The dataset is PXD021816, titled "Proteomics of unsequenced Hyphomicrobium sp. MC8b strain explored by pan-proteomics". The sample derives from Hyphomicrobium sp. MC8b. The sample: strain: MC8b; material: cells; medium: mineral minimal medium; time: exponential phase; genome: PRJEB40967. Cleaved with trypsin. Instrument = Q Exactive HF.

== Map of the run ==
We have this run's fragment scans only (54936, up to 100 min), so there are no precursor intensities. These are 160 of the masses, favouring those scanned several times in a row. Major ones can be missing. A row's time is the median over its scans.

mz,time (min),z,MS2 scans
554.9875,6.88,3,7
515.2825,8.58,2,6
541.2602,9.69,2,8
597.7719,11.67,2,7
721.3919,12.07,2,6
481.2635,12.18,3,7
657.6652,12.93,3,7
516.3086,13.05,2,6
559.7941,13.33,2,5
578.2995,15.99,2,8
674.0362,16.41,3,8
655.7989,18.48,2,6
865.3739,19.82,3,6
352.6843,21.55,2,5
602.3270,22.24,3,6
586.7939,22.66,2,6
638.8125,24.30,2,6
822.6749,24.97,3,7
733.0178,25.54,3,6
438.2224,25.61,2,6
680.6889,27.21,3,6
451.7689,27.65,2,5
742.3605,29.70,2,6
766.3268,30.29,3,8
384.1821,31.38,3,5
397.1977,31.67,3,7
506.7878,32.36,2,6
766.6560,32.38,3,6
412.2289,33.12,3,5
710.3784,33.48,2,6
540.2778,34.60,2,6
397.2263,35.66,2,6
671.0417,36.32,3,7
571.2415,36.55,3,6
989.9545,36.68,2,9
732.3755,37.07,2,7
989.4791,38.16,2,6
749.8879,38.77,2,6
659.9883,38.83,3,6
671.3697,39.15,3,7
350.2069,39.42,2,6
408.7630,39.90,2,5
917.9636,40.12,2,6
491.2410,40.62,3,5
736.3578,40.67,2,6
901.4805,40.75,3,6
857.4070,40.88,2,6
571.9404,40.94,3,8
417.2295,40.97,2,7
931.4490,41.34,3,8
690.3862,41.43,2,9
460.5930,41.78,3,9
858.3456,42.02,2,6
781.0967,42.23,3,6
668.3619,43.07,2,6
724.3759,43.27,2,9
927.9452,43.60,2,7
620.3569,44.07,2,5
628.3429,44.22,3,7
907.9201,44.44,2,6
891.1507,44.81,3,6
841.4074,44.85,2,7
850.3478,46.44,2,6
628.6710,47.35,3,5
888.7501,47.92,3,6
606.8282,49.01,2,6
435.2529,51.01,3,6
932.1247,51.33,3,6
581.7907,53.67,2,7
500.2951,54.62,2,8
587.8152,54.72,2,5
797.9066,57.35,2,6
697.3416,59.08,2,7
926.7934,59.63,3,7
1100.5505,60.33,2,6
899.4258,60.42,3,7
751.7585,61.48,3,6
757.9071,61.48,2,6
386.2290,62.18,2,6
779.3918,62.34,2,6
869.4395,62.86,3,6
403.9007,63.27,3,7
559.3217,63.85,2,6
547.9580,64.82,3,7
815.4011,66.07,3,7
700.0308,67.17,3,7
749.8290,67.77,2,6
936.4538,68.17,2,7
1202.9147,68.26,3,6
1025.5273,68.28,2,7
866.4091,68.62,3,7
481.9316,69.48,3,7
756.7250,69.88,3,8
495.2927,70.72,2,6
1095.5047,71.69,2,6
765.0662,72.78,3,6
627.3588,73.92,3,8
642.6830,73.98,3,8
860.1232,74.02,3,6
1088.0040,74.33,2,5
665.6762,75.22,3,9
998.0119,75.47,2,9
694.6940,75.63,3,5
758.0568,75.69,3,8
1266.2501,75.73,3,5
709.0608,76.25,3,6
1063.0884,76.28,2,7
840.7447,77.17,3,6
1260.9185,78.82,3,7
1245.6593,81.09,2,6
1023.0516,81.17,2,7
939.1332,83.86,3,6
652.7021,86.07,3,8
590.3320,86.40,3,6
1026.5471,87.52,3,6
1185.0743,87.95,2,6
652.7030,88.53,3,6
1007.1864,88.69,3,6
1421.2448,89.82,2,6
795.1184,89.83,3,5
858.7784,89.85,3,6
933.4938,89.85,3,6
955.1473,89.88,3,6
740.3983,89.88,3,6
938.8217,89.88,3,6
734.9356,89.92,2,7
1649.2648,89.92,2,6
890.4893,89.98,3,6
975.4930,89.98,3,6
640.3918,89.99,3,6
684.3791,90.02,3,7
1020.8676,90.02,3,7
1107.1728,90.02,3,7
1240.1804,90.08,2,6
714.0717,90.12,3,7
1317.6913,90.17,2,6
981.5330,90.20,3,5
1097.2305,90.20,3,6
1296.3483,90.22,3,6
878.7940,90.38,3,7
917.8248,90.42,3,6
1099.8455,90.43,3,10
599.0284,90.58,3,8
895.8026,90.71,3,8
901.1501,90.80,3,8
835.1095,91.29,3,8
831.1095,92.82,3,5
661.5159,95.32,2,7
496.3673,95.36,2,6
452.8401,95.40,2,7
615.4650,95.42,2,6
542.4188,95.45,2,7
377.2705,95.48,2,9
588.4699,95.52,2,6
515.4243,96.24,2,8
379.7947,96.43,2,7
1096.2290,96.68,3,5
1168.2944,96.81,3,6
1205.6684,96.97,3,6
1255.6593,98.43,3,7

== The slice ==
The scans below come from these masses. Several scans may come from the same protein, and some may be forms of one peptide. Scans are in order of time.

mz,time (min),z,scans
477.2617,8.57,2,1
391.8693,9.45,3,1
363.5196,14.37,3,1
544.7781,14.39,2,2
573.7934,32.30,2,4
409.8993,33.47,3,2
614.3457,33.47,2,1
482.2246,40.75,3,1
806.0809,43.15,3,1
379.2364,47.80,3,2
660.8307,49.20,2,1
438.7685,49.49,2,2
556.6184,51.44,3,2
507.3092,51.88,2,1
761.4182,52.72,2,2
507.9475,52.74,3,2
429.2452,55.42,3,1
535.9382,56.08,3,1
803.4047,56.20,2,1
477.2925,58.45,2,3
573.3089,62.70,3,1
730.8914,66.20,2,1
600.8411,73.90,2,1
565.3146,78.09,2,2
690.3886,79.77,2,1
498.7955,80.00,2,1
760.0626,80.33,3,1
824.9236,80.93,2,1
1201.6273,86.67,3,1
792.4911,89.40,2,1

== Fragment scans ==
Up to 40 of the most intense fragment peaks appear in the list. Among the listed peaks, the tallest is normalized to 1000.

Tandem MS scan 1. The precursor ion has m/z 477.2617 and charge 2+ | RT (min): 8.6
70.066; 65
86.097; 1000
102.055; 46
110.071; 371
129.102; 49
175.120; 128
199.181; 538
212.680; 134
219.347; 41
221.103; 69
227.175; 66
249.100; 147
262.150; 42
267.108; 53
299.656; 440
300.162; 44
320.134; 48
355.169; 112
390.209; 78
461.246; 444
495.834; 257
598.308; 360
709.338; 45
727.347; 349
Fragment annotation:
* 175.12 = y1 +R
* 262.15 = y2 +S
* 390.21 = y3 +Q
* 461.25 = y4 +A
* 598.31 = y5 +H
* 299.66 = y5 2+
* 727.35 = y6 +E
* 227.18 = b2 +LL
* 709.34 = y6-H2O
* 355.17 = y6-H2O 2+
* 199.18 = a2
* 249.10 = int. EH-H2O
* 267.11 = int. EH
* 86.10 = imm(L/I)
* 102.06 = imm(E)
* 110.07 = imm(H)
Likeliest peptide: LLEHAQSR
Match probability: 0.99
Alternative assignments: none in contention
Protein: Sigma 54 interacting domain-containing protein (HYPDE_22778, N0B208, Hyphomicrobium denitrificans)

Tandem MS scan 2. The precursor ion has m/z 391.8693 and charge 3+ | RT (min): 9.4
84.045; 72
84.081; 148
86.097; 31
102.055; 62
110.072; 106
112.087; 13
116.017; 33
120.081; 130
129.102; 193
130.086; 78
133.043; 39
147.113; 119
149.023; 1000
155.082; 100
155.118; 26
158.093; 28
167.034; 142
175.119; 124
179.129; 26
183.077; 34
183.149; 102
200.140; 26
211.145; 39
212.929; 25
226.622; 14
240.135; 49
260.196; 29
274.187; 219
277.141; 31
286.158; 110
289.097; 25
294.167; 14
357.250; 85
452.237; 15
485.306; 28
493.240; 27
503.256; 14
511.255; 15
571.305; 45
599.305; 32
Fragment annotation:
* 175.12 = y1 +R
* 274.19 = y2 +V
* 503.26 = y4 +ND
* 294.17 = b2 +HR
* 452.24 = b4 +TG
* 226.62 = b4 2+
* 599.31 = b5 +F
* 158.09 = y1-NH3
* 277.14 = b2-NH3
* 110.07 = imm(H)
* 112.09 = imm(R-NH3)
* 120.08 = imm(F)
Likeliest peptide: HRTGFANDVR picked at isotope +1
Match probability: 0.99
Alternative assignments: none in contention
Protein: Sigma 54 interacting domain-containing protein (HYPDE_22778, N0B208, Hyphomicrobium denitrificans)

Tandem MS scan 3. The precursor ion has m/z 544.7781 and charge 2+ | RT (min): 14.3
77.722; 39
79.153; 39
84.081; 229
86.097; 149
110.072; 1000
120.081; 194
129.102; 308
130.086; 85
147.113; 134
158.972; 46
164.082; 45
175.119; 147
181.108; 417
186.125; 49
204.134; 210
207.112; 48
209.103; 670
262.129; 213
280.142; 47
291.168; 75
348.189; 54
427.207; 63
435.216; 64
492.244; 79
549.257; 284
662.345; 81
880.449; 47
Fragment annotation:
* 147.11 = y1 +K
* 204.13 = y2 +G
* 291.17 = y3 +S
* 348.19 = y4 +G
* 435.22 = y5 +S
* 492.24 = y6 +G
* 549.26 = y7 +G
* 662.35 = y8 +L
* 880.45 = y10 +AF
* 209.10 = b2 +HA
* 280.14 = b3 +A
* 427.21 = b4 +F
* 129.10 = y1-H2O
* 130.09 = y1-NH3
* 186.13 = y2-H2O
* 262.13 = b3-H2O
* 181.11 = a2
* 84.08 = imm(K-NH3)
* 86.10 = imm(L/I)
* 110.07 = imm(H)
* 120.08 = imm(F)
Likeliest peptide: HAAFLGGSGSGK
Match probability: 0.99
Alternative assignments: none in contention
Protein: Sigma 54 interacting domain-containing protein (HYPDE_22778, N0B208, Hyphomicrobium denitrificans)

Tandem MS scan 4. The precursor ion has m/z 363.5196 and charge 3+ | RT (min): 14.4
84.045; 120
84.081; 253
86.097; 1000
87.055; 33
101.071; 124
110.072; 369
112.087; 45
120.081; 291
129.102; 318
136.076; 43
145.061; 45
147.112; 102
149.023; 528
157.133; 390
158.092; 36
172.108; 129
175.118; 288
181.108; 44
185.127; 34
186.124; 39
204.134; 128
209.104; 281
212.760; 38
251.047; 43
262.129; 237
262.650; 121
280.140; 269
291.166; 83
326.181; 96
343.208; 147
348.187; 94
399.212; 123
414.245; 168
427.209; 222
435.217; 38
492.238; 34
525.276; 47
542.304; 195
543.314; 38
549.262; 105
The same neutral mass as scan 3, in a different charge state and at about the same time. The peaks in common include that scan's b4, y1, y2, y3, y4, y5, y6 and y7.
Fragment annotation:
* 147.11 = y1 +K
* 204.13 = y2 +G
* 291.17 = y3 +S
* 348.19 = y4 +G
* 435.22 = y5 +S
* 492.24 = y6 +G
* 549.26 = y7 +G
* 209.10 = b2 +HA
* 280.14 = b3 +A
* 427.21 = b4 +F
* 129.10 = y1-H2O
* 186.12 = y2-H2O
* 262.13 = b3-H2O
* 181.11 = a2
* 399.21 = a4
* 145.06 = int. GS
* 84.08 = imm(K-NH3)
* 86.10 = imm(L/I)
* 110.07 = imm(H)
* 120.08 = imm(F)
Likeliest peptide: HAAFLGGSGSGK
Match probability: 0.99
Alternative assignments: none in contention
Protein: Sigma 54 interacting domain-containing protein (HYPDE_22778, N0B208, Hyphomicrobium denitrificans)

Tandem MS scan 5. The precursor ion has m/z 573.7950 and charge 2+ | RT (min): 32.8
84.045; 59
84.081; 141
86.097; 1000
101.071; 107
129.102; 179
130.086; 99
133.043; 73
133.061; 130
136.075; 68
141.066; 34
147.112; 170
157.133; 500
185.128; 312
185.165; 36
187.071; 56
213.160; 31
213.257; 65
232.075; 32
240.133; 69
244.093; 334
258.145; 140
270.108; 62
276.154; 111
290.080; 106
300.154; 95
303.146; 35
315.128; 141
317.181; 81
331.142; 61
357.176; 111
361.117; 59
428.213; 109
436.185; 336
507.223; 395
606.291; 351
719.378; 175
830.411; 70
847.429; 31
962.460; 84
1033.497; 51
Fragment annotation: nothing assigned
Likeliest peptide: not identified

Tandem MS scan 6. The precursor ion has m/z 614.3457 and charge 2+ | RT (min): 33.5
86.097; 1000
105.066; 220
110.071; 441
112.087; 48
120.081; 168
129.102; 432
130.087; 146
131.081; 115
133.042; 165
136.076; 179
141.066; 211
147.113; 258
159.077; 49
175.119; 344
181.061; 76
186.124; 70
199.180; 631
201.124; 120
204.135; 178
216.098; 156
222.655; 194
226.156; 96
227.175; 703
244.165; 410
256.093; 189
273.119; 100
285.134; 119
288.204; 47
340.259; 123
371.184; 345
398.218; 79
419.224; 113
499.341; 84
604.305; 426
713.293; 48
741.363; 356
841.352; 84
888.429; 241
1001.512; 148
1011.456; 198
Fragment annotation:
* 147.11 = y1 +K
* 204.14 = y2 +G
* 419.22 = y5 +SGA
* 604.31 = y7 +GQ
* 741.36 = y8 +H
* 371.18 = y8 2+
* 888.43 = y9 +F
* 1001.51 = y10 +L
* 227.18 = b2 +IL
* 340.26 = b3 +L
* 129.10 = y1-H2O
* 130.09 = y1-NH3
* 186.12 = y2-H2O
* 199.18 = a2
* 216.10 = int. QS
* 273.12 = int. GQS
* 285.13 = int. FH
* 398.22 = int. LFH
* 86.10 = imm(L/I)
* 110.07 = imm(H)
* 120.08 = imm(F)
Likeliest peptide: ILLFHGQSGAGK
Match probability: 0.99
Alternative assignments: none in contention
Protein: Sigma 54 interacting domain-containing protein (HYPDE_22778, N0B208, Hyphomicrobium denitrificans)

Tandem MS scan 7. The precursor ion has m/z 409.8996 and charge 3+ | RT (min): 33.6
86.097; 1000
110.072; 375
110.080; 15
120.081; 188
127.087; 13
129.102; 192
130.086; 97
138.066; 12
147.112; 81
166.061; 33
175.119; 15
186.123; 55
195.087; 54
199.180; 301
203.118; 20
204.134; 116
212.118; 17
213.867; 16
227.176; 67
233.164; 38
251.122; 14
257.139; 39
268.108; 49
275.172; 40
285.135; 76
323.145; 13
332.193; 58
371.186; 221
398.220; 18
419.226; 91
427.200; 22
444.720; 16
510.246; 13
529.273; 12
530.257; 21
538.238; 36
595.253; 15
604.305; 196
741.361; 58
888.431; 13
Same neutral mass as scan 6, in a different charge state and at about the same time. The peaks in common include scan 6's b2, y1, y2, y5, y7, y8, y8 2+ and y9.
Fragment annotation:
* 147.11 = y1 +K
* 204.13 = y2 +G
* 275.17 = y3 +A
* 332.19 = y4 +G
* 419.23 = y5 +S
* 604.31 = y7 +GQ
* 741.36 = y8 +H
* 371.19 = y8 2+
* 888.43 = y9 +F
* 444.72 = y9 2+
* 227.18 = b2 +IL
* 129.10 = y1-H2O
* 130.09 = y1-NH3
* 186.12 = y2-H2O
* 529.27 = y6-H2O
* 530.26 = y6-NH3
* 199.18 = a2
* 195.09 = int. HG
* 257.14 = int. FH-CO
* 285.14 = int. FH
* 323.15 = int. HGQ
* 398.22 = int. LFH
* 86.10 = imm(L/I)
* 110.07 = imm(H)
* 120.08 = imm(F)
Likeliest peptide: ILLFHGQSGAGK
Match probability: 0.99
Alternative assignments: none in contention
Protein: Sigma 54 interacting domain-containing protein (HYPDE_22778, N0B208, Hyphomicrobium denitrificans)

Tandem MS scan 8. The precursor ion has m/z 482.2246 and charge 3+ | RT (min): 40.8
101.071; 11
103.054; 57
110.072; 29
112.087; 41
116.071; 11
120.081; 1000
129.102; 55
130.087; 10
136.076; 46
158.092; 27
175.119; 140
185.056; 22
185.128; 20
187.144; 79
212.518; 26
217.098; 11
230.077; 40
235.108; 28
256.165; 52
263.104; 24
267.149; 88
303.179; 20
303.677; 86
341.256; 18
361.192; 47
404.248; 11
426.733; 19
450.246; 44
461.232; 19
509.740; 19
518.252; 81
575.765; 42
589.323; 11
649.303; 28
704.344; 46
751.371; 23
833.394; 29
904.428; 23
Fragment annotation:
* 175.12 = y1 +R
* 303.18 = y2 +Q
* 450.25 = y3 +F
* 303.68 = y4 2+ +R
* 361.19 = y5 2+ +D
* 461.23 = y7 2+ +AE
* 518.25 = y8 2+ +N
* 575.77 = y9 2+ +D
* 649.30 = y10 2+ +F
* 158.09 = y1-NH3
* 589.32 = y4-NH3
* 704.34 = y5-NH3
* 833.39 = y6-NH3
* 904.43 = y7-NH3
* 509.74 = y8-NH3 2+
* 267.15 = a2
* 230.08 = int. DN
* 235.11 = int. FD-CO
* 263.10 = int. FD
* 101.07 = imm(Q)
* 112.09 = imm(R-NH3)
* 120.08 = imm(F)
Likeliest peptide: FFDNAEDRFQR
Match probability: 0.99
Alternative assignments: none in contention
Protein: Sigma 54 interacting domain-containing protein (HYPDE_22778, N0B208, Hyphomicrobium denitrificans)

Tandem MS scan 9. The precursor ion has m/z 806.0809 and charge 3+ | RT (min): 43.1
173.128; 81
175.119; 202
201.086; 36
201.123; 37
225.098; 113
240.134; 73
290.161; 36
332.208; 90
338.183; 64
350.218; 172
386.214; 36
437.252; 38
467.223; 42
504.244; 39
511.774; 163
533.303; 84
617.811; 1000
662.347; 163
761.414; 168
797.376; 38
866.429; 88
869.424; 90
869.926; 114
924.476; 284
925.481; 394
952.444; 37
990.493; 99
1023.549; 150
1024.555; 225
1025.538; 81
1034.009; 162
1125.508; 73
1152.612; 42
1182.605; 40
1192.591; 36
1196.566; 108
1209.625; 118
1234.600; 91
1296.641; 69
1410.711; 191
Fragment annotation:
* 175.12 = y1 +R
* 533.30 = y5
* 662.35 = y6 +E
* 866.43 = y8 +FG
* 511.77 = y9 2+ +R
* 1234.60 = y11 +PD
* 617.81 = y11 2+
* 869.42 = y15 2+
* 990.49 = y17 2+ +LE
* 1034.01 = y18 2+ +S
* 350.22 = b3 +LVH
* 437.25 = b4 +S
* 1182.61 = b10
* 332.21 = b3-H2O
* 173.13 = int. SL-CO
* 201.12 = int. SL
* 225.10 = int. HS
* 338.18 = int. HSL
* 467.22 = int. HSLE
* 504.24 = int. KPYD
* 869.93 = y15 2+ isotope
Likeliest peptide: LVHSLEKPYDPDRFGESALSR
Match probability: 0.90
Alternative assignments: none in contention
Protein: Sigma 54 interacting domain-containing protein (HYPDE_22778, N0B208, Hyphomicrobium denitrificans)

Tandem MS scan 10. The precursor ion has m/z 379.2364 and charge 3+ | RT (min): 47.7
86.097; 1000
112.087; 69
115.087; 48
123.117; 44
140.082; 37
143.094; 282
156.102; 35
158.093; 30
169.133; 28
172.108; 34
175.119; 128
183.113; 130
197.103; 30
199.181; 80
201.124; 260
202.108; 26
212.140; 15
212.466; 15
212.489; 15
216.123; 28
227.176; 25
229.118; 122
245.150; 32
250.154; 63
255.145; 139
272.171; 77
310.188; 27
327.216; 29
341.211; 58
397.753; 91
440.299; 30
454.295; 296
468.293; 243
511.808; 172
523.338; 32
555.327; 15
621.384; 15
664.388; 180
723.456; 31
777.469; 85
Fragment annotation:
* 175.12 = y1 +R
* 272.17 = y2 +P
* 468.29 = y4 +PV
* 341.21 = y6 2+ +GR
* 397.75 = y7 2+ +L
* 454.30 = y8 2+ +L
* 511.81 = y9 2+ +D
* 229.12 = b2 +LD
* 158.09 = y1-NH3
* 255.15 = y2-NH3
* 664.39 = y6-NH3
* 777.47 = y7-NH3
* 201.12 = a2
* 199.18 = int. LL-CO
* 227.18 = int. LL
* 327.22 = int. LGR
* 440.30 = int. LLGR
* 86.10 = imm(L/I)
* 112.09 = imm(R-NH3)
Likeliest peptide: LDLLGRPVPR
Match probability: 0.99
Alternative assignments: none in contention
Protein: Sigma 54 interacting domain-containing protein (HYPDE_22778, N0B208, Hyphomicrobium denitrificans)

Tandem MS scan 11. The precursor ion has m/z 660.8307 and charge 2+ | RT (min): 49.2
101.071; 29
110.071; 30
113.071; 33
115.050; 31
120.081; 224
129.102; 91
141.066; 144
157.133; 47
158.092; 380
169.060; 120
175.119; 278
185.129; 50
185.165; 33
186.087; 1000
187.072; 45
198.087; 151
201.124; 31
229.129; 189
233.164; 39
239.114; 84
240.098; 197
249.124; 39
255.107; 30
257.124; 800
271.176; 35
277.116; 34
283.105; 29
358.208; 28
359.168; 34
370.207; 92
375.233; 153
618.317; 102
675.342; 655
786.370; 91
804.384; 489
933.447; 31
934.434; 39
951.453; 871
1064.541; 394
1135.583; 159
Fragment annotation:
* 175.12 = y1 +R
* 375.23 = y3 +SL
* 618.32 = y6 +GGE
* 675.34 = y7 +G
* 804.38 = y8 +E
* 951.45 = y9 +F
* 1064.54 = y10 +L
* 1135.58 = y11 +A
* 186.09 = b2 +NA
* 257.12 = b3 +A
* 370.21 = b4 +L
* 271.18 = y2-NH3
* 358.21 = y3-NH3
* 786.37 = y8-H2O
* 933.45 = y9-H2O
* 934.43 = y9-NH3
* 169.06 = b2-NH3
* 239.11 = b3-H2O
* 240.10 = b3-NH3
* 158.09 = a2
* 229.13 = a3
* 115.05 = int. GG
* 157.13 = int. AL-CO
* 185.13 = int. AL
* 187.07 = int. EG
* 201.12 = int. SL
* 249.12 = int. FE-CO
* 277.12 = int. FE
* 120.08 = imm(F)
Likeliest peptide: NAALFEGGGESLR
Match probability: 0.99
Alternative assignments: none in contention
Protein: Sigma 54 interacting domain-containing protein (HYPDE_22778, N0B208, Hyphomicrobium denitrificans)

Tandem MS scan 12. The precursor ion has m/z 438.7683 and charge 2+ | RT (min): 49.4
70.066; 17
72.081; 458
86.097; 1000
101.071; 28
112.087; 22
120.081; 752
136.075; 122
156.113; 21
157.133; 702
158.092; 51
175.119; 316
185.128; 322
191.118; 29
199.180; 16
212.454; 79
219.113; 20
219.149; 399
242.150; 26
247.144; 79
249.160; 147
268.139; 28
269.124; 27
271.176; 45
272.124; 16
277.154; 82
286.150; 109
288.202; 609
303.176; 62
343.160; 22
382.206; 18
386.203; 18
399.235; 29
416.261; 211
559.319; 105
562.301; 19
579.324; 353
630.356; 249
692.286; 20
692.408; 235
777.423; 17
Fragment annotation:
* 175.12 = y1 +R
* 303.18 = y2 +Q
* 416.26 = y3 +L
* 579.32 = y4 +Y
* 692.41 = y5 +L
* 185.13 = b2 +AL
* 158.09 = y1-NH3
* 286.15 = y2-NH3
* 399.24 = y3-NH3
* 562.30 = y4-NH3
* 157.13 = a2
* 242.15 = int. LQ
* 249.16 = int. LY-CO
* 277.15 = int. LY
* 86.10 = imm(L/I)
* 101.07 = imm(Q)
* 112.09 = imm(R-NH3)
* 136.08 = imm(Y)
Likeliest peptide: ALLYLQR
Match probability: 0.99
Alternative assignments: none in contention
Protein: Sigma 54 interacting domain-containing protein (HYPDE_22778, N0B208, Hyphomicrobium denitrificans)

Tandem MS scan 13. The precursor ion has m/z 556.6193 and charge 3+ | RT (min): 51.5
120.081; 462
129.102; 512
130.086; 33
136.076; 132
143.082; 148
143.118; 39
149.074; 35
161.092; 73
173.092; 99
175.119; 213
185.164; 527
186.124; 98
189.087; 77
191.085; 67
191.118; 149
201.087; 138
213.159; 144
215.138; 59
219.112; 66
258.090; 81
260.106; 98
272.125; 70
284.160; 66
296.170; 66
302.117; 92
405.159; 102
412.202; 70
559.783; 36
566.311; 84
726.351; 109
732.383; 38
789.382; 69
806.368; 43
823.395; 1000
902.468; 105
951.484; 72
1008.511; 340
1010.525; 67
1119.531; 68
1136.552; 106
Fragment annotation:
* 175.12 = y1 +R
* 566.31 = y4 +FML
* 823.40 = y6 +PC(+57.02)
* 412.20 = y6 2+
* 951.48 = y7 +K
* 1008.51 = y8 +G
* 213.16 = b2 +VL
* 806.37 = y6-NH3
* 1119.53 = y9-NH3
* 185.16 = a2
* 173.09 = int. TA
* 186.12 = int. GK
* 215.14 = int. LT
* 258.09 = int. PC(+57.02)
* 405.16 = int. PC(+57.02)F
* 120.08 = imm(F)
Likeliest peptide: VLTAM(+15.99)QGKPC(+57.02)FMLR
Match probability: 0.99
Alternative assignments: none in contention
Protein: Sigma 54 interacting domain-containing protein (HYPDE_22778, N0B208, Hyphomicrobium denitrificans)

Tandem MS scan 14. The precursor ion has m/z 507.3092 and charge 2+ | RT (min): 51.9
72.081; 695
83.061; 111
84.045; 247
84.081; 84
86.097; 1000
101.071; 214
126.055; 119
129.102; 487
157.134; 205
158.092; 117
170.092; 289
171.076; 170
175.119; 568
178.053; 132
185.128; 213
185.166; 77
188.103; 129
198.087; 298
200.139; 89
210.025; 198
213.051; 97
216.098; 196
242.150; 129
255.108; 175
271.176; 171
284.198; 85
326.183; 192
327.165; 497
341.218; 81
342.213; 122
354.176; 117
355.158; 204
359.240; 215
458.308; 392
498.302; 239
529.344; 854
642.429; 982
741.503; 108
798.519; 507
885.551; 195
Fragment annotation:
* 175.12 = y1 +R
* 359.24 = y3 +AL
* 458.31 = y4 +V
* 529.34 = y5 +A
* 642.43 = y6 +L
* 741.50 = y7 +V
* 798.52 = y8 +G
* 885.55 = y9 +S
* 216.10 = b2 +QS
* 158.09 = y1-NH3
* 271.18 = y2-NH3
* 342.21 = y3-NH3
* 198.09 = b2-H2O
* 255.11 = b3-H2O
* 354.18 = b4-H2O
* 355.16 = b4-NH3
* 101.07 = a1
* 188.10 = a2
* 498.30 = p-H2O 2+
* 157.13 = int. LA-CO
* 185.13 = int. LA
* 242.15 = int. AVA
* 284.20 = int. VLA
* 341.22 = int. GVLA
* 72.08 = imm(V)
* 84.05 = imm(Q-NH3)
* 86.10 = imm(L/I)
Likeliest peptide: QSGVLAVALR
Match probability: 0.99
Alternative assignments: none in contention
Protein: Sigma 54 interacting domain-containing protein (HYPDE_22778, N0B208, Hyphomicrobium denitrificans)

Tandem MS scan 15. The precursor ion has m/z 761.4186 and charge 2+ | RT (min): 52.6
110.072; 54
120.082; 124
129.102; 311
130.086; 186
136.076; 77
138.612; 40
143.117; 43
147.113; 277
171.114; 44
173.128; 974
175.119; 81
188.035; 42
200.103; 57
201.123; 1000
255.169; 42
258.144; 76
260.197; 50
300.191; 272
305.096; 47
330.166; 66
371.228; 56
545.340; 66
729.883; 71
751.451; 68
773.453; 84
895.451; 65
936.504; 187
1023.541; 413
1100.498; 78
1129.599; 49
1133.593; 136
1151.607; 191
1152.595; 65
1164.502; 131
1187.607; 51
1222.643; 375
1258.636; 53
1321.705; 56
Fragment annotation:
* 147.11 = y1 +K
* 545.34 = y4 +RIE
* 773.45 = y6 +ID
* 936.50 = y7 +Y
* 1023.54 = y8 +S
* 1151.61 = y9 +Q
* 1222.64 = y10 +A
* 1321.71 = y11 +V
* 201.12 = b2 +SL
* 300.19 = b3 +V
* 371.23 = b4 +A
* 1133.59 = b10
* 129.10 = y1-H2O
* 130.09 = y1-NH3
* 258.14 = y2-H2O
* 173.13 = a2
* 143.12 = int. VA-CO
* 171.11 = int. VA
* 200.10 = int. AQ
* 136.08 = imm(Y)
Likeliest peptide: SLVAQSYIDRIEK
Match probability: 0.99
Alternative assignments: none in contention
Protein: Sigma 54 interacting domain-containing protein (HYPDE_22778, N0B208, Hyphomicrobium denitrificans)

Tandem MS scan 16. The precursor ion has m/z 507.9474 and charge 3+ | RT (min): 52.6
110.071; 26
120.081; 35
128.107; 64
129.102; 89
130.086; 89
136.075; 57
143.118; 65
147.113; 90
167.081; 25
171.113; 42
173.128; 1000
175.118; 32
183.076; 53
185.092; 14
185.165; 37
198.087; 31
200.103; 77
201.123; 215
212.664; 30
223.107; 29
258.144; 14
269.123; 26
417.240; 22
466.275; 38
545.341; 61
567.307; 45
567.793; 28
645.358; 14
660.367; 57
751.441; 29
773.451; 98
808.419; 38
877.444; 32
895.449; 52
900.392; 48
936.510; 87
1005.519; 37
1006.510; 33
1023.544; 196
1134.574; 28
Same neutral mass as scan 15, at another charge and at about the same time. Recurring here: that scan's b2, y1, y4, y6, y7 and y8.
Fragment annotation:
* 147.11 = y1 +K
* 545.34 = y4 +RIE
* 660.37 = y5 +D
* 773.45 = y6 +I
* 936.51 = y7 +Y
* 1023.54 = y8 +S
* 201.12 = b2 +SL
* 567.31 = b10 2+
* 129.10 = y1-H2O
* 130.09 = y1-NH3
* 258.14 = y2-H2O
* 1134.57 = y9-NH3
* 567.79 = y9-NH3 2+
* 173.13 = a2
* 143.12 = int. VA-CO
* 171.11 = int. VA
* 200.10 = int. AQ
* 136.08 = imm(Y)
Likeliest peptide: SLVAQSYIDRIEK
Match probability: 0.99
Alternative assignments: none in contention
Protein: Sigma 54 interacting domain-containing protein (HYPDE_22778, N0B208, Hyphomicrobium denitrificans)

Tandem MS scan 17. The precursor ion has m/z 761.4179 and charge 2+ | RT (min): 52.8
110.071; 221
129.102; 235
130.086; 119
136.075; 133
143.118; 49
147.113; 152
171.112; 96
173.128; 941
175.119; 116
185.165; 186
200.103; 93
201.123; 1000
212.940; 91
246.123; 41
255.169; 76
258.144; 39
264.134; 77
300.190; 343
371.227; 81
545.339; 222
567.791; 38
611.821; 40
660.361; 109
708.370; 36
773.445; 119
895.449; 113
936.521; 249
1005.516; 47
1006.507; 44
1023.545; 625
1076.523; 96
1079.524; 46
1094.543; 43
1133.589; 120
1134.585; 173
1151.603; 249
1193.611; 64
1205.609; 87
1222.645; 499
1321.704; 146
Same neutral mass as scan 16, at another charge and at about the same time. The peaks in common include scan 16's b2, y1, y4, y5, y6, y7 and y8.
Fragment annotation:
* 147.11 = y1 +K
* 545.34 = y4 +RIE
* 660.36 = y5 +D
* 773.45 = y6 +I
* 936.52 = y7 +Y
* 1023.55 = y8 +S
* 1151.60 = y9 +Q
* 1222.65 = y10 +A
* 611.82 = y10 2+
* 1321.70 = y11 +V
* 201.12 = b2 +SL
* 300.19 = b3 +V
* 371.23 = b4 +A
* 1133.59 = b10
* 129.10 = y1-H2O
* 130.09 = y1-NH3
* 258.14 = y2-H2O
* 1006.51 = y8-NH3
* 1134.59 = y9-NH3
* 567.79 = y9-NH3 2+
* 1205.61 = y10-NH3
* 173.13 = a2
* 143.12 = int. VA-CO
* 171.11 = int. VA
* 200.10 = int. AQ
* 136.08 = imm(Y)
Likeliest peptide: SLVAQSYIDRIEK
Match probability: 0.99
Alternative assignments: none in contention
Protein: Sigma 54 interacting domain-containing protein (HYPDE_22778, N0B208, Hyphomicrobium denitrificans)

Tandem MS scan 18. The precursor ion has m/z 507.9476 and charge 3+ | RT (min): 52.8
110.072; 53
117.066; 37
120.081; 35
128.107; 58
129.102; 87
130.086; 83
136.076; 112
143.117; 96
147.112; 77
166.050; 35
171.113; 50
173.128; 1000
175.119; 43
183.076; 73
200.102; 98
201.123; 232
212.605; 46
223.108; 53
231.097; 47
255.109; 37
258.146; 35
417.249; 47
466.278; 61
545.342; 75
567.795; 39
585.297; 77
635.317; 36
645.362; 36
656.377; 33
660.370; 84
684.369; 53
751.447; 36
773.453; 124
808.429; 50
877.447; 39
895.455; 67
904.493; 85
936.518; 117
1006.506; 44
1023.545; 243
The same neutral mass as scan 17, at another charge and at about the same time. The peaks in common include scan 17's b2, y1, y4, y5, y6, y7 and y8.
Fragment annotation:
* 147.11 = y1 +K
* 545.34 = y4 +RIE
* 660.37 = y5 +D
* 773.45 = y6 +I
* 936.52 = y7 +Y
* 1023.55 = y8 +S
* 201.12 = b2 +SL
* 129.10 = y1-H2O
* 130.09 = y1-NH3
* 258.15 = y2-H2O
* 567.80 = y9-NH3 2+
* 173.13 = a2
* 143.12 = int. VA-CO
* 171.11 = int. VA
* 200.10 = int. AQ
* 136.08 = imm(Y)
Likeliest peptide: SLVAQSYIDRIEK
Match probability: 0.99
Alternative assignments: none in contention
Protein: Sigma 54 interacting domain-containing protein (HYPDE_22778, N0B208, Hyphomicrobium denitrificans)

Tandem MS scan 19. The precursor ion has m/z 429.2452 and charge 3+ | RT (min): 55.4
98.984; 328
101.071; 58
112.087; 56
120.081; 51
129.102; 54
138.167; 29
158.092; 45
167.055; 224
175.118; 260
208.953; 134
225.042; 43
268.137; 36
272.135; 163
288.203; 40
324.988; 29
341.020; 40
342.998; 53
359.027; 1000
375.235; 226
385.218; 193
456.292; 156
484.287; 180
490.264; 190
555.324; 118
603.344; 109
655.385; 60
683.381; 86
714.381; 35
Fragment annotation:
* 175.12 = y1 +R
* 288.20 = y2 +L
* 375.24 = y3 +S
* 490.26 = y4 +D
* 603.34 = y5 +L
* 272.14 = b2 +RD
* 385.22 = b3 +L
* 484.29 = b4 +V
* 555.32 = b5 +A
* 683.38 = b6 +Q
* 158.09 = y1-NH3
* 714.38 = y6-NH3
* 456.29 = a4
* 655.39 = a6
* 101.07 = imm(Q)
* 112.09 = imm(R-NH3)
Likeliest peptide: RDLVAQLDSLR
Match probability: 0.99
Alternative assignments: none in contention
Protein: Sigma 54 interacting domain-containing protein (HYPDE_22778, N0B208, Hyphomicrobium denitrificans)

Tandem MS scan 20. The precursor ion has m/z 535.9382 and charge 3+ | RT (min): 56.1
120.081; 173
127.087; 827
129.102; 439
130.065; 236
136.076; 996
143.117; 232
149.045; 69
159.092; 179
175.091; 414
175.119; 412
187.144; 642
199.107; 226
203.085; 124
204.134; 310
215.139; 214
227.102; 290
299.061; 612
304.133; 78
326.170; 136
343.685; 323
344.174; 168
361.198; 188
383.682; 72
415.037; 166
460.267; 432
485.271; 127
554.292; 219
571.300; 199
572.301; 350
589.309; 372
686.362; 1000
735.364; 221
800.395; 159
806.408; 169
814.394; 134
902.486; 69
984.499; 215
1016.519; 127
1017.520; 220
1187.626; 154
Fragment annotation:
* 175.12 = y1 +R
* 361.20 = y2 +W
* 460.27 = y3 +V
* 589.31 = y4 +E
* 686.36 = y5 +P
* 343.69 = y5 2+
* 485.27 = b5
* 572.30 = b6 +S
* 735.36 = b7 +Y
* 806.41 = b8 +A
* 344.17 = y2-NH3
* 571.30 = y4-H2O
* 199.11 = b4-NH3 2+
* 554.29 = b6-H2O
* 227.10 = int. PE
* 326.17 = int. PEV
* 136.08 = imm(Y)
* 159.09 = imm(W)
Likeliest peptide: KGDLASYANPEVWR
Match probability: 0.99
Alternative assignments: none in contention
Protein: Sigma 54 interacting domain-containing protein (HYPDE_22778, N0B208, Hyphomicrobium denitrificans)

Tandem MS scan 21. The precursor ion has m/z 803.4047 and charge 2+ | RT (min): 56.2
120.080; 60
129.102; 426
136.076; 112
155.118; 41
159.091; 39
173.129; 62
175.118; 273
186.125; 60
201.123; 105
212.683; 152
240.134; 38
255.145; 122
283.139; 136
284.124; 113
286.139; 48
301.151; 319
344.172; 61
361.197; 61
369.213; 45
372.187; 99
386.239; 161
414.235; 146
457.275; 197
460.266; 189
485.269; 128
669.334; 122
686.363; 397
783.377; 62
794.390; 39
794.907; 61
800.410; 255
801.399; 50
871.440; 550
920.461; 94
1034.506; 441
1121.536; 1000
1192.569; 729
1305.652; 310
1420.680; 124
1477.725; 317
The same neutral mass as scan 20, at another charge and at about the same time. Recurring here: that scan's b5, y1, y2, y3 and y5.
Fragment annotation:
* 175.12 = y1 +R
* 361.20 = y2 +W
* 460.27 = y3 +V
* 686.36 = y5 +PE
* 800.41 = y6 +N
* 871.44 = y7 +A
* 1034.51 = y8 +Y
* 1121.54 = y9 +S
* 1192.57 = y10 +A
* 1305.65 = y11 +L
* 1420.68 = y12 +D
* 1477.73 = y13 +G
* 186.13 = b2 +KG
* 301.15 = b3 +D
* 414.24 = b4 +L
* 485.27 = b5 +A
* 920.46 = b9
* 344.17 = y2-NH3
* 669.33 = y5-NH3
* 783.38 = y6-NH3
* 283.14 = b3-H2O
* 284.12 = b3-NH3
* 386.24 = a4
* 457.28 = a5
* 794.39 = p-H2O 2+
* 286.14 = int. GDL
* 136.08 = imm(Y)
* 159.09 = imm(W)
Likeliest peptide: KGDLASYANPEVWR
Match probability: 0.99
Alternative assignments: none in contention
Protein: Sigma 54 interacting domain-containing protein (HYPDE_22778, N0B208, Hyphomicrobium denitrificans)

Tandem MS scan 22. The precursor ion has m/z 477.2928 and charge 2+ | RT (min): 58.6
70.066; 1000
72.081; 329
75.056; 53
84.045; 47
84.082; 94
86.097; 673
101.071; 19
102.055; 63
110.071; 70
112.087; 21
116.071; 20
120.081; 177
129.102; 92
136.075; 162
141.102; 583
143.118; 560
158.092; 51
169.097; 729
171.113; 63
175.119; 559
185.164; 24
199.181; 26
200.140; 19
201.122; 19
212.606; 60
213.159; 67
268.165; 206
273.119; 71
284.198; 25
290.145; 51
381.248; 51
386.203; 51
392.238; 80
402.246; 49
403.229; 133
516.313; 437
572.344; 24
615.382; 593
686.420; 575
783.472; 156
Fragment annotation:
* 175.12 = y1 +R
* 290.15 = y2 +D
* 403.23 = y3 +I
* 516.31 = y4 +L
* 615.38 = y5 +V
* 686.42 = y6 +A
* 783.47 = y7 +P
* 392.24 = y7 2+
* 171.11 = b2 +GI
* 268.17 = b3 +P
* 158.09 = y1-NH3
* 273.12 = y2-NH3
* 386.20 = y3-NH3
* 143.12 = a2
* 141.10 = int. PA-CO
* 169.10 = int. PA
* 185.16 = int. VL-CO
* 213.16 = int. VL
* 284.20 = int. AVL
* 381.25 = int. IPAV
* 70.07 = imm(P)
* 72.08 = imm(V)
* 86.10 = imm(L/I)
* 112.09 = imm(R-NH3)
Likeliest peptide: GIPAVLIDR
Match probability: 0.99
Alternative assignments: none in contention
Protein: Sigma 54 interacting domain-containing protein (HYPDE_22778, N0B208, Hyphomicrobium denitrificans)

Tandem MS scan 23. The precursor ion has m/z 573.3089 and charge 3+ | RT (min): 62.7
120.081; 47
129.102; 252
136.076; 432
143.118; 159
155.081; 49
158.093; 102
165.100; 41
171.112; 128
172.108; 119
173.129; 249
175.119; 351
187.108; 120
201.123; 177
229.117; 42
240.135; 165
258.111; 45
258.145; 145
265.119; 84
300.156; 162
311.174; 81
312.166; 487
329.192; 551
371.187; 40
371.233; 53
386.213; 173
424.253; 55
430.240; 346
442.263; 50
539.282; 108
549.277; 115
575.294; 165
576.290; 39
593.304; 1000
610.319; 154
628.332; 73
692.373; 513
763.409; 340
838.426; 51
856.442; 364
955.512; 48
Fragment annotation:
* 175.12 = y1 +R
* 329.19 = y3 +PG
* 165.10 = y3 2+
* 430.24 = y4 +T
* 593.30 = y5 +Y
* 692.37 = y6 +V
* 763.41 = y7 +A
* 258.15 = b2 +EK
* 371.23 = b3 +L
* 442.26 = b4 +A
* 628.33 = b6 +DA
* 856.44 = b8 +ID
* 955.51 = b9 +V
* 158.09 = y1-NH3
* 312.17 = y3-NH3
* 575.29 = y5-H2O
* 240.14 = b2-H2O
* 424.25 = b4-H2O
* 539.28 = b5-H2O
* 610.32 = b6-H2O
* 838.43 = b8-H2O
* 143.12 = int. VA-CO
* 155.08 = int. PG
* 171.11 = int. VA
* 201.12 = int. ID-CO
* 229.12 = int. ID
* 258.11 = int. ADA
* 265.12 = int. YT
* 300.16 = int. LAD
* 136.08 = imm(Y)
Likeliest peptide: EKLADAIDVAVYTPGR
Match probability: 0.99
Alternative assignments: none in contention
Protein: Sigma 54 interacting domain-containing protein (HYPDE_22778, N0B208, Hyphomicrobium denitrificans)

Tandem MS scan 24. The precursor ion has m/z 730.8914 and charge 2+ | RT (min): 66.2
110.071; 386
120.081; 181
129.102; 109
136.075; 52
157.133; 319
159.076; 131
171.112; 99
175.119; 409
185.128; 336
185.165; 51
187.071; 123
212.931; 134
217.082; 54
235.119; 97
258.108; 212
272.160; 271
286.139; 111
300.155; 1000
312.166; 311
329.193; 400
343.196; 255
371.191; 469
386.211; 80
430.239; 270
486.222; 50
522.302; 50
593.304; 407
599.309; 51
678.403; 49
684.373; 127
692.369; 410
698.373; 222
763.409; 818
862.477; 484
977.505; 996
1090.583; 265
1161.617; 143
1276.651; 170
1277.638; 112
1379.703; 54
Against scan 23, this peptide measures about 257.14 Da lighter. The peaks in common include that scan's y1, y3, y4, y5, y6 and y7. Shifted by that mass: scan 23's b4 to 185.13 (b2 here), b6 to 371.19 (b4 here), b8 to 599.31 (b6 here), b9 to 698.37 (b7 here).
Fragment annotation:
* 175.12 = y1 +R
* 329.19 = y3 +PG
* 430.24 = y4 +T
* 593.30 = y5 +Y
* 692.37 = y6 +V
* 763.41 = y7 +A
* 862.48 = y8 +V
* 977.51 = y9 +D
* 1090.58 = y10 +I
* 1161.62 = y11 +A
* 1276.65 = y12 +D
* 185.13 = b2 +LA
* 300.16 = b3 +D
* 371.19 = b4 +A
* 599.31 = b6 +ID
* 698.37 = b7 +V
* 312.17 = y3-NH3
* 157.13 = a2
* 272.16 = a3
* 343.20 = a4
* 159.08 = int. AD-CO
* 171.11 = int. VA
* 187.07 = int. AD
* 258.11 = int. ADA
* 286.14 = int. DVA
* 136.08 = imm(Y)
Likeliest peptide: LADAIDVAVYTPGR
Match probability: 0.99
Alternative assignments: none in contention
Protein: Sigma 54 interacting domain-containing protein (HYPDE_22778, N0B208, Hyphomicrobium denitrificans)

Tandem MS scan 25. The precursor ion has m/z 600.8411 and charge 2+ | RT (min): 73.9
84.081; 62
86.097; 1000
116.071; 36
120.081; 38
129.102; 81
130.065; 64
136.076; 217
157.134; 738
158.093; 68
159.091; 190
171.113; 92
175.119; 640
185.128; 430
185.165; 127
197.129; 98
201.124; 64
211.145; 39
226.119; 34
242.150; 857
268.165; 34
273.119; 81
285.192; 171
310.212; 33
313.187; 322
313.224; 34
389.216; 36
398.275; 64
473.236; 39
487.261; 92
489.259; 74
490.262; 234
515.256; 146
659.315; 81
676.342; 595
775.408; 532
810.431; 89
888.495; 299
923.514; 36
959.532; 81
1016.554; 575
Fragment annotation:
* 175.12 = y1 +R
* 389.22 = y3 +VD
* 490.26 = y4 +T
* 676.34 = y5 +W
* 775.41 = y6 +V
* 888.50 = y7 +L
* 959.53 = y8 +A
* 1016.55 = y9 +G
* 185.13 = b2 +AL
* 242.15 = b3 +G
* 313.19 = b4 +A
* 158.09 = y1-NH3
* 273.12 = y2-NH3
* 473.24 = y4-NH3
* 659.32 = y5-NH3
* 157.13 = a2
* 285.19 = a4
* 171.11 = int. LG
* 201.12 = int. TV
* 86.10 = imm(L/I)
* 159.09 = imm(W)
Likeliest peptide: ALGALVWTVDR
Match probability: 0.99
Alternative assignments: none in contention
Protein: Sigma 54 interacting domain-containing protein (HYPDE_22778, N0B208, Hyphomicrobium denitrificans)

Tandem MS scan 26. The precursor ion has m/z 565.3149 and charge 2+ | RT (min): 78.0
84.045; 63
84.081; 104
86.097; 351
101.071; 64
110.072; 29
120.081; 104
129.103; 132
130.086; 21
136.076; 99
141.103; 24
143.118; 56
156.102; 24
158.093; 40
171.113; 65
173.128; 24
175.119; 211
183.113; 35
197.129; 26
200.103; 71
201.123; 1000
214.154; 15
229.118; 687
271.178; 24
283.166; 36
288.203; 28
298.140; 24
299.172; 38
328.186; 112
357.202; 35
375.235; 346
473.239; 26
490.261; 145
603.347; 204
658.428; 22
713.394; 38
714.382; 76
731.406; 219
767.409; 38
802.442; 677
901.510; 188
Against scan 19, the neutral mass is about 156.10 Da lighter. The peaks in common include that scan's y1, y2, y3, y4 and y5. Shifted by that mass: scan 19's b3 to 229.12 (b2 here), b4 to 328.19 (b3 here).
Fragment annotation:
* 175.12 = y1 +R
* 288.20 = y2 +L
* 375.24 = y3 +S
* 490.26 = y4 +D
* 603.35 = y5 +L
* 731.41 = y6 +Q
* 802.44 = y7 +A
* 901.51 = y8 +V
* 229.12 = b2 +DL
* 328.19 = b3 +V
* 158.09 = y1-NH3
* 271.18 = y2-NH3
* 473.24 = y4-NH3
* 713.39 = y6-H2O
* 714.38 = y6-NH3
* 357.20 = y6-H2O 2+
* 201.12 = a2
* 143.12 = int. VA-CO
* 171.11 = int. VA
* 200.10 = int. AQ
* 299.17 = int. VAQ
* 84.05 = imm(Q-NH3)
* 86.10 = imm(L/I)
* 101.07 = imm(Q)
Likeliest peptide: DLVAQLDSLR
Match probability: 0.99
Alternative assignments: none in contention
Protein: Sigma 54 interacting domain-containing protein (HYPDE_22778, N0B208, Hyphomicrobium denitrificans)

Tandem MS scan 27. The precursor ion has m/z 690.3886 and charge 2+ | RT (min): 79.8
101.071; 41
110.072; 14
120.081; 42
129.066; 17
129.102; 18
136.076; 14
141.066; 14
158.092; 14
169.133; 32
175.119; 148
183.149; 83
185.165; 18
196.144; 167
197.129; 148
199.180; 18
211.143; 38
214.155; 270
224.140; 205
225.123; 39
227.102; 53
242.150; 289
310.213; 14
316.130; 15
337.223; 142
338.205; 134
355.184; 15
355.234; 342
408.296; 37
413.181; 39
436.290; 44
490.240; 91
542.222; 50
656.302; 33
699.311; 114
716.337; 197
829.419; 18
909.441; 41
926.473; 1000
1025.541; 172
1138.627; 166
Fragment annotation:
* 175.12 = y1 +R
* 490.24 = y3 +WE
* 716.34 = y5 +PE
* 829.42 = y6 +I
* 926.47 = y7 +P
* 1025.54 = y8 +V
* 1138.63 = y9 +L
* 242.15 = b2 +QL
* 355.23 = b3 +L
* 158.09 = y1-NH3
* 699.31 = y5-NH3
* 909.44 = y7-NH3
* 224.14 = b2-H2O
* 225.12 = b2-NH3
* 337.22 = b3-H2O
* 338.21 = b3-NH3
* 436.29 = b4-H2O
* 101.07 = a1
* 214.16 = a2
* 169.13 = int. VP-CO
* 183.15 = int. PI-CO
* 197.13 = int. VP
* 211.14 = int. PI
* 227.10 = int. PE
* 310.21 = int. LVP
* 316.13 = int. EW
* 413.18 = int. PEW
* 542.22 = int. PEWE
Likeliest peptide: QLLVPIPEWER
Match probability: 0.99
Alternative assignments: none in contention
Protein: Sigma 54 interacting domain-containing protein (HYPDE_22778, N0B208, Hyphomicrobium denitrificans)

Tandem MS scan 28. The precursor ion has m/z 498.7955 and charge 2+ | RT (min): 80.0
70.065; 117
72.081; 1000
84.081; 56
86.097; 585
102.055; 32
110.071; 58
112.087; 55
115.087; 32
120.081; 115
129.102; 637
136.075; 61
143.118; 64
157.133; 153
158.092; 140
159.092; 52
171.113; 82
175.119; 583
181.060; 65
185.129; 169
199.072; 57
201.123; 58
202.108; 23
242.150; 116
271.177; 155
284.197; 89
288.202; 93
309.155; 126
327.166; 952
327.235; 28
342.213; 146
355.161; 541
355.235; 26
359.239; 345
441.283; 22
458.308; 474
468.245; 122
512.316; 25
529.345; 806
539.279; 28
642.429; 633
Against scan 14, the neutral mass is about 17.03 Da lighter. Shared peaks include scan 14's y1, y3, y4, y5 and y6. Moved by the same mass: that scan's b2 to 199.07.
Fragment annotation:
* 175.12 = y1 +R
* 288.20 = y2 +L
* 359.24 = y3 +A
* 458.31 = y4 +V
* 529.35 = y5 +A
* 642.43 = y6 +L
* 199.07 = b2 +(-17.03)-QS
* 355.16 = b4 +GV
* 468.25 = b5 +L
* 539.28 = b6 +A
* 158.09 = y1-NH3
* 271.18 = y2-NH3
* 342.21 = y3-NH3
* 441.28 = y4-NH3
* 512.32 = y5-NH3
* 181.06 = b2-H2O
* 327.17 = a4
* 143.12 = int. AV-CO
* 157.13 = int. LA-CO
* 171.11 = int. AV
* 185.13 = int. LA
* 242.15 = int. AVA
* 284.20 = int. VLA
* 355.24 = int. LAVA
* 72.08 = imm(V)
* 86.10 = imm(L/I)
* 112.09 = imm(R-NH3)
Likeliest peptide: (-17.03)-QSGVLAVALR
Match probability: 0.99
Alternative assignments: none in contention
Protein: Sigma 54 interacting domain-containing protein (HYPDE_22778, N0B208, Hyphomicrobium denitrificans)

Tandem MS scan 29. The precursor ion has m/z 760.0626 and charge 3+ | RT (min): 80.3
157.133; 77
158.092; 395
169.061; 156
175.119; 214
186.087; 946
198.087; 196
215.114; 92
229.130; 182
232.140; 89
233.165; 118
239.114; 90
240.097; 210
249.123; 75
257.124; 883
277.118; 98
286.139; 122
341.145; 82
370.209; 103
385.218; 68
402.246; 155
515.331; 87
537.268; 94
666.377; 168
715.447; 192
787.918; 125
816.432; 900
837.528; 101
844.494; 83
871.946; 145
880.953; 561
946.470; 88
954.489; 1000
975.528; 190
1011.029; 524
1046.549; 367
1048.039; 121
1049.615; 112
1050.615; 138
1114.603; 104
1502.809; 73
Fragment annotation:
* 175.12 = y1 +R
* 232.14 = y2 +G
* 402.25 = y4 +GL
* 515.33 = y5 +L
* 715.45 = y7 +SL
* 844.49 = y8 +E
* 975.53 = y9 +M
* 666.38 = y12 2+ +SLR
* 787.92 = y15 2+ +GGE
* 816.43 = y16 2+ +G
* 880.95 = y17 2+ +E
* 954.49 = y18 2+ +F
* 1011.03 = y19 2+ +L
* 1046.55 = y20 2+ +A
* 186.09 = b2 +NA
* 257.12 = b3 +A
* 370.21 = b4 +L
* 215.11 = y2-NH3
* 385.22 = y4-NH3
* 1114.60 = y10-NH3
* 871.95 = y17-H2O 2+
* 169.06 = b2-NH3
* 239.11 = b3-H2O
* 240.10 = b3-NH3
* 158.09 = a2
* 229.13 = a3
* 249.12 = int. FE-CO
* 277.12 = int. FE
Likeliest peptide: NAALFEGGGESLRMESLLGLGR picked at isotope +1
Match probability: 0.99
Alternative assignments: none in contention
Protein: Sigma 54 interacting domain-containing protein (HYPDE_22778, N0B208, Hyphomicrobium denitrificans)

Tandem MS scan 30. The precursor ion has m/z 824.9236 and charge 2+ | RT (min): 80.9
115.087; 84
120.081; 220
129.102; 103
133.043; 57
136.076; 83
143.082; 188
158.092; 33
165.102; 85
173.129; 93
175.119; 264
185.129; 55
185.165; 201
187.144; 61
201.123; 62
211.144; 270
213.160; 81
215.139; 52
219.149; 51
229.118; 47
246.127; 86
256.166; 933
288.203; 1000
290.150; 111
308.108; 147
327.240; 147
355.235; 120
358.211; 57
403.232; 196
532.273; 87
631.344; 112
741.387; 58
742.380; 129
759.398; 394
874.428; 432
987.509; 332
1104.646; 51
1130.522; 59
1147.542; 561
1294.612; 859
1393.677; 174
Fragment annotation:
* 175.12 = y1 +R
* 288.20 = y2 +L
* 403.23 = y3 +D
* 532.27 = y4 +E
* 631.34 = y5 +V
* 759.40 = y6 +Q
* 874.43 = y7 +D
* 987.51 = y8 +I
* 1147.54 = y9 +C(+57.02)
* 1294.61 = y10 +F
* 1393.68 = y11 +V
* 143.08 = b2 +AA
* 256.17 = b3 +L
* 355.24 = b4 +V
* 158.09 = y1-NH3
* 741.39 = y6-H2O
* 742.38 = y6-NH3
* 1130.52 = y9-NH3
* 115.09 = a2
* 327.24 = a4
* 185.13 = int. AL
* 185.17 = int. LV-CO
* 201.12 = int. ID-CO
* 213.16 = int. LV
* 229.12 = int. ID
* 308.11 = int. FC(+57.02)
* 120.08 = imm(F)
* 133.04 = imm(C(cam))
Likeliest peptide: AALVFC(+57.02)IDQVEDLR
Match probability: 0.99
Alternative assignments: none in contention
Protein: Sigma 54 interacting domain-containing protein (HYPDE_22778, N0B208, Hyphomicrobium denitrificans)

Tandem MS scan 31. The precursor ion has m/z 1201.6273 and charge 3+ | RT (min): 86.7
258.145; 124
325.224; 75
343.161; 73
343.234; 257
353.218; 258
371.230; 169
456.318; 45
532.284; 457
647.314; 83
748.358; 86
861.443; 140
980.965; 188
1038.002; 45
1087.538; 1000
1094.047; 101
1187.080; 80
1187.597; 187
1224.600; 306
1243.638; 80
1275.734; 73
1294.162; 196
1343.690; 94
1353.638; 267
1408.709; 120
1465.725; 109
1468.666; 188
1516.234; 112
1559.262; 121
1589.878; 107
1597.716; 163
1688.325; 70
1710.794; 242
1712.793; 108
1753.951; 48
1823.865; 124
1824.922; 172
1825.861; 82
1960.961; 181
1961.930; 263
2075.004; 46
Fragment annotation:
* 532.28 = y4
* 647.31 = y5 +D
* 748.36 = y6 +T
* 861.44 = y7 +L
* 1087.54 = y9 +PE
* 1224.60 = y10 +H
* 1353.64 = y11 +E
* 1468.67 = y12 +D
* 1597.72 = y13 +E
* 1710.79 = y14 +L
* 1823.87 = y15 +L
* 1960.96 = y16 +H
* 980.97 = y16 2+
* 1094.05 = y18 2+ +LI
* 1187.08 = y20 2+ +AD
* 1243.64 = y21 2+ +L
* 1294.16 = y22 2+ +T
* 1343.69 = y23 2+ +V
* 1465.73 = y25 2+ +N(+0.98)E
* 1516.23 = y26 2+ +T
* 1688.33 = y30 2+
* 371.23 = b4
* 353.22 = b4-H2O
* 343.23 = a4
* 258.15 = int. LGS
Likeliest peptide: ILGSLSTN(+0.98)EVTLADLIHLLEDEHPELTDQTQR picked at isotope +1
Match probability: 0.50
Alternative assignments: ILGSLSTNEVTLADLIHLLEDEHPELTDQTQR picked at isotope +2, probability 0.40
Deamidation and a 13C precursor both add about 1 Da.
Protein: a variant or close relative of Sigma 54 interacting domain-containing protein (HYPDE_22778, N0B208, Hyphomicrobium denitrificans)

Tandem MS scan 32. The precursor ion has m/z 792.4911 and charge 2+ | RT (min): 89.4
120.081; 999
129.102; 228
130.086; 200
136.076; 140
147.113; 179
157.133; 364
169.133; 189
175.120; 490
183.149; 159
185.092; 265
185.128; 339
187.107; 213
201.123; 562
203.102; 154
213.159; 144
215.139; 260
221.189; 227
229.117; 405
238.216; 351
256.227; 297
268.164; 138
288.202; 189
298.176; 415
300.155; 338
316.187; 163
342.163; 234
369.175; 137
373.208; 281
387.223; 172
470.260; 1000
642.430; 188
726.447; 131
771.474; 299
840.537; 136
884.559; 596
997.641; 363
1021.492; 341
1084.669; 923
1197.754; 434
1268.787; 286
Fragment annotation:
* 175.12 = y1 +R
* 288.20 = y2 +L
* 642.43 = y5 +QLL
* 771.47 = y6 +E
* 884.56 = y7 +I
* 997.64 = y8 +L
* 1084.67 = y9 +S
* 1197.75 = y10 +L
* 1268.79 = y11 +A
* 203.10 = b2 +TT
* 316.19 = b3 +L
* 387.22 = b4 +A
* 185.09 = b2-H2O
* 298.18 = b3-H2O
Likeliest peptide: TTLALSLIEQLLLR
Match probability: 0.99
Alternative assignments: none in contention
Protein: Sigma 54 interacting domain-containing protein (HYPDE_22778, N0B208, Hyphomicrobium denitrificans)

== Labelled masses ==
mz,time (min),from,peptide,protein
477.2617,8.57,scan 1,LLEHAQSR,Sigma 54 interacting domain-containing protein (N0B208)
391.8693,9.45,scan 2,HRTGFANDVR picked at isotope +1,Sigma 54 interacting domain-containing protein (N0B208)
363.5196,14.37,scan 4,HAAFLGGSGSGK,Sigma 54 interacting domain-containing protein (N0B208)
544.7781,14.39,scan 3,HAAFLGGSGSGK,Sigma 54 interacting domain-containing protein (N0B208)
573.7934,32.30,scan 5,unknown,-
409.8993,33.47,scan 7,ILLFHGQSGAGK,Sigma 54 interacting domain-containing protein (N0B208)
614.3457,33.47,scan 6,ILLFHGQSGAGK,Sigma 54 interacting domain-containing protein (N0B208)
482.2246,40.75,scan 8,FFDNAEDRFQR,Sigma 54 interacting domain-containing protein (N0B208)
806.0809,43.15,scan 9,LVHSLEKPYDPDRFGESALSR,Sigma 54 interacting domain-containing protein (N0B208)
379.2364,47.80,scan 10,LDLLGRPVPR,Sigma 54 interacting domain-containing protein (N0B208)
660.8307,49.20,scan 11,NAALFEGGGESLR,Sigma 54 interacting domain-containing protein (N0B208)
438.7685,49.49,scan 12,ALLYLQR,Sigma 54 interacting domain-containing protein (N0B208)
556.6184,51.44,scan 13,VLTAM(+15.99)QGKPC(+57.02)FMLR,Sigma 54 interacting domain-containing protein (N0B208)
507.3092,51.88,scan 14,QSGVLAVALR,Sigma 54 interacting domain-containing protein (N0B208)
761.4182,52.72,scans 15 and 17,SLVAQSYIDRIEK,Sigma 54 interacting domain-containing protein (N0B208)
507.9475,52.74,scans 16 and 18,SLVAQSYIDRIEK,Sigma 54 interacting domain-containing protein (N0B208)
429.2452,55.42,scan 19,RDLVAQLDSLR,Sigma 54 interacting domain-containing protein (N0B208)
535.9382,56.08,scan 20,KGDLASYANPEVWR,Sigma 54 interacting domain-containing protein (N0B208)
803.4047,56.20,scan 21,KGDLASYANPEVWR,Sigma 54 interacting domain-containing protein (N0B208)
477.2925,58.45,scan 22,GIPAVLIDR,Sigma 54 interacting domain-containing protein (N0B208)
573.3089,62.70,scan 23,EKLADAIDVAVYTPGR,Sigma 54 interacting domain-containing protein (N0B208)
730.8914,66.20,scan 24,LADAIDVAVYTPGR,Sigma 54 interacting domain-containing protein (N0B208)
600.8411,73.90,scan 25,ALGALVWTVDR,Sigma 54 interacting domain-containing protein (N0B208)
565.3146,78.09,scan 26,DLVAQLDSLR,Sigma 54 interacting domain-containing protein (N0B208)
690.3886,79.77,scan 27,QLLVPIPEWER,Sigma 54 interacting domain-containing protein (N0B208)
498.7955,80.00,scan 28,(-17.03)-QSGVLAVALR,Sigma 54 interacting domain-containing protein (N0B208)
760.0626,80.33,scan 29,NAALFEGGGESLRMESLLGLGR picked at isotope +1,Sigma 54 interacting domain-containing protein (N0B208)
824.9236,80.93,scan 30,AALVFC(+57.02)IDQVEDLR,Sigma 54 interacting domain-containing protein (N0B208)
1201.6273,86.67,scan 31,ILGSLSTN(+0.98)EVTLADLIHLLEDEHPELTDQTQR picked at isotope +1 (uncertain),a variant or close relative of Sigma 54 interacting domain-containing protein (N0B208)
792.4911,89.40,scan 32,TTLALSLIEQLLLR,Sigma 54 interacting domain-containing protein (N0B208)

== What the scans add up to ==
- Scans 1, 2, 3, 4, 6, 7, 8, 9, 10, 11, 12, 13, 14, 15, 16, 17, 18, 19, 20, 21, 22, 23, 24, 25, 26, 27, 28, 29, 30, 31 and 32: 24 peptides of Sigma 54 interacting domain-containing protein (HYPDE_22778, N0B208, Hyphomicrobium denitrificans) or of its close relatives.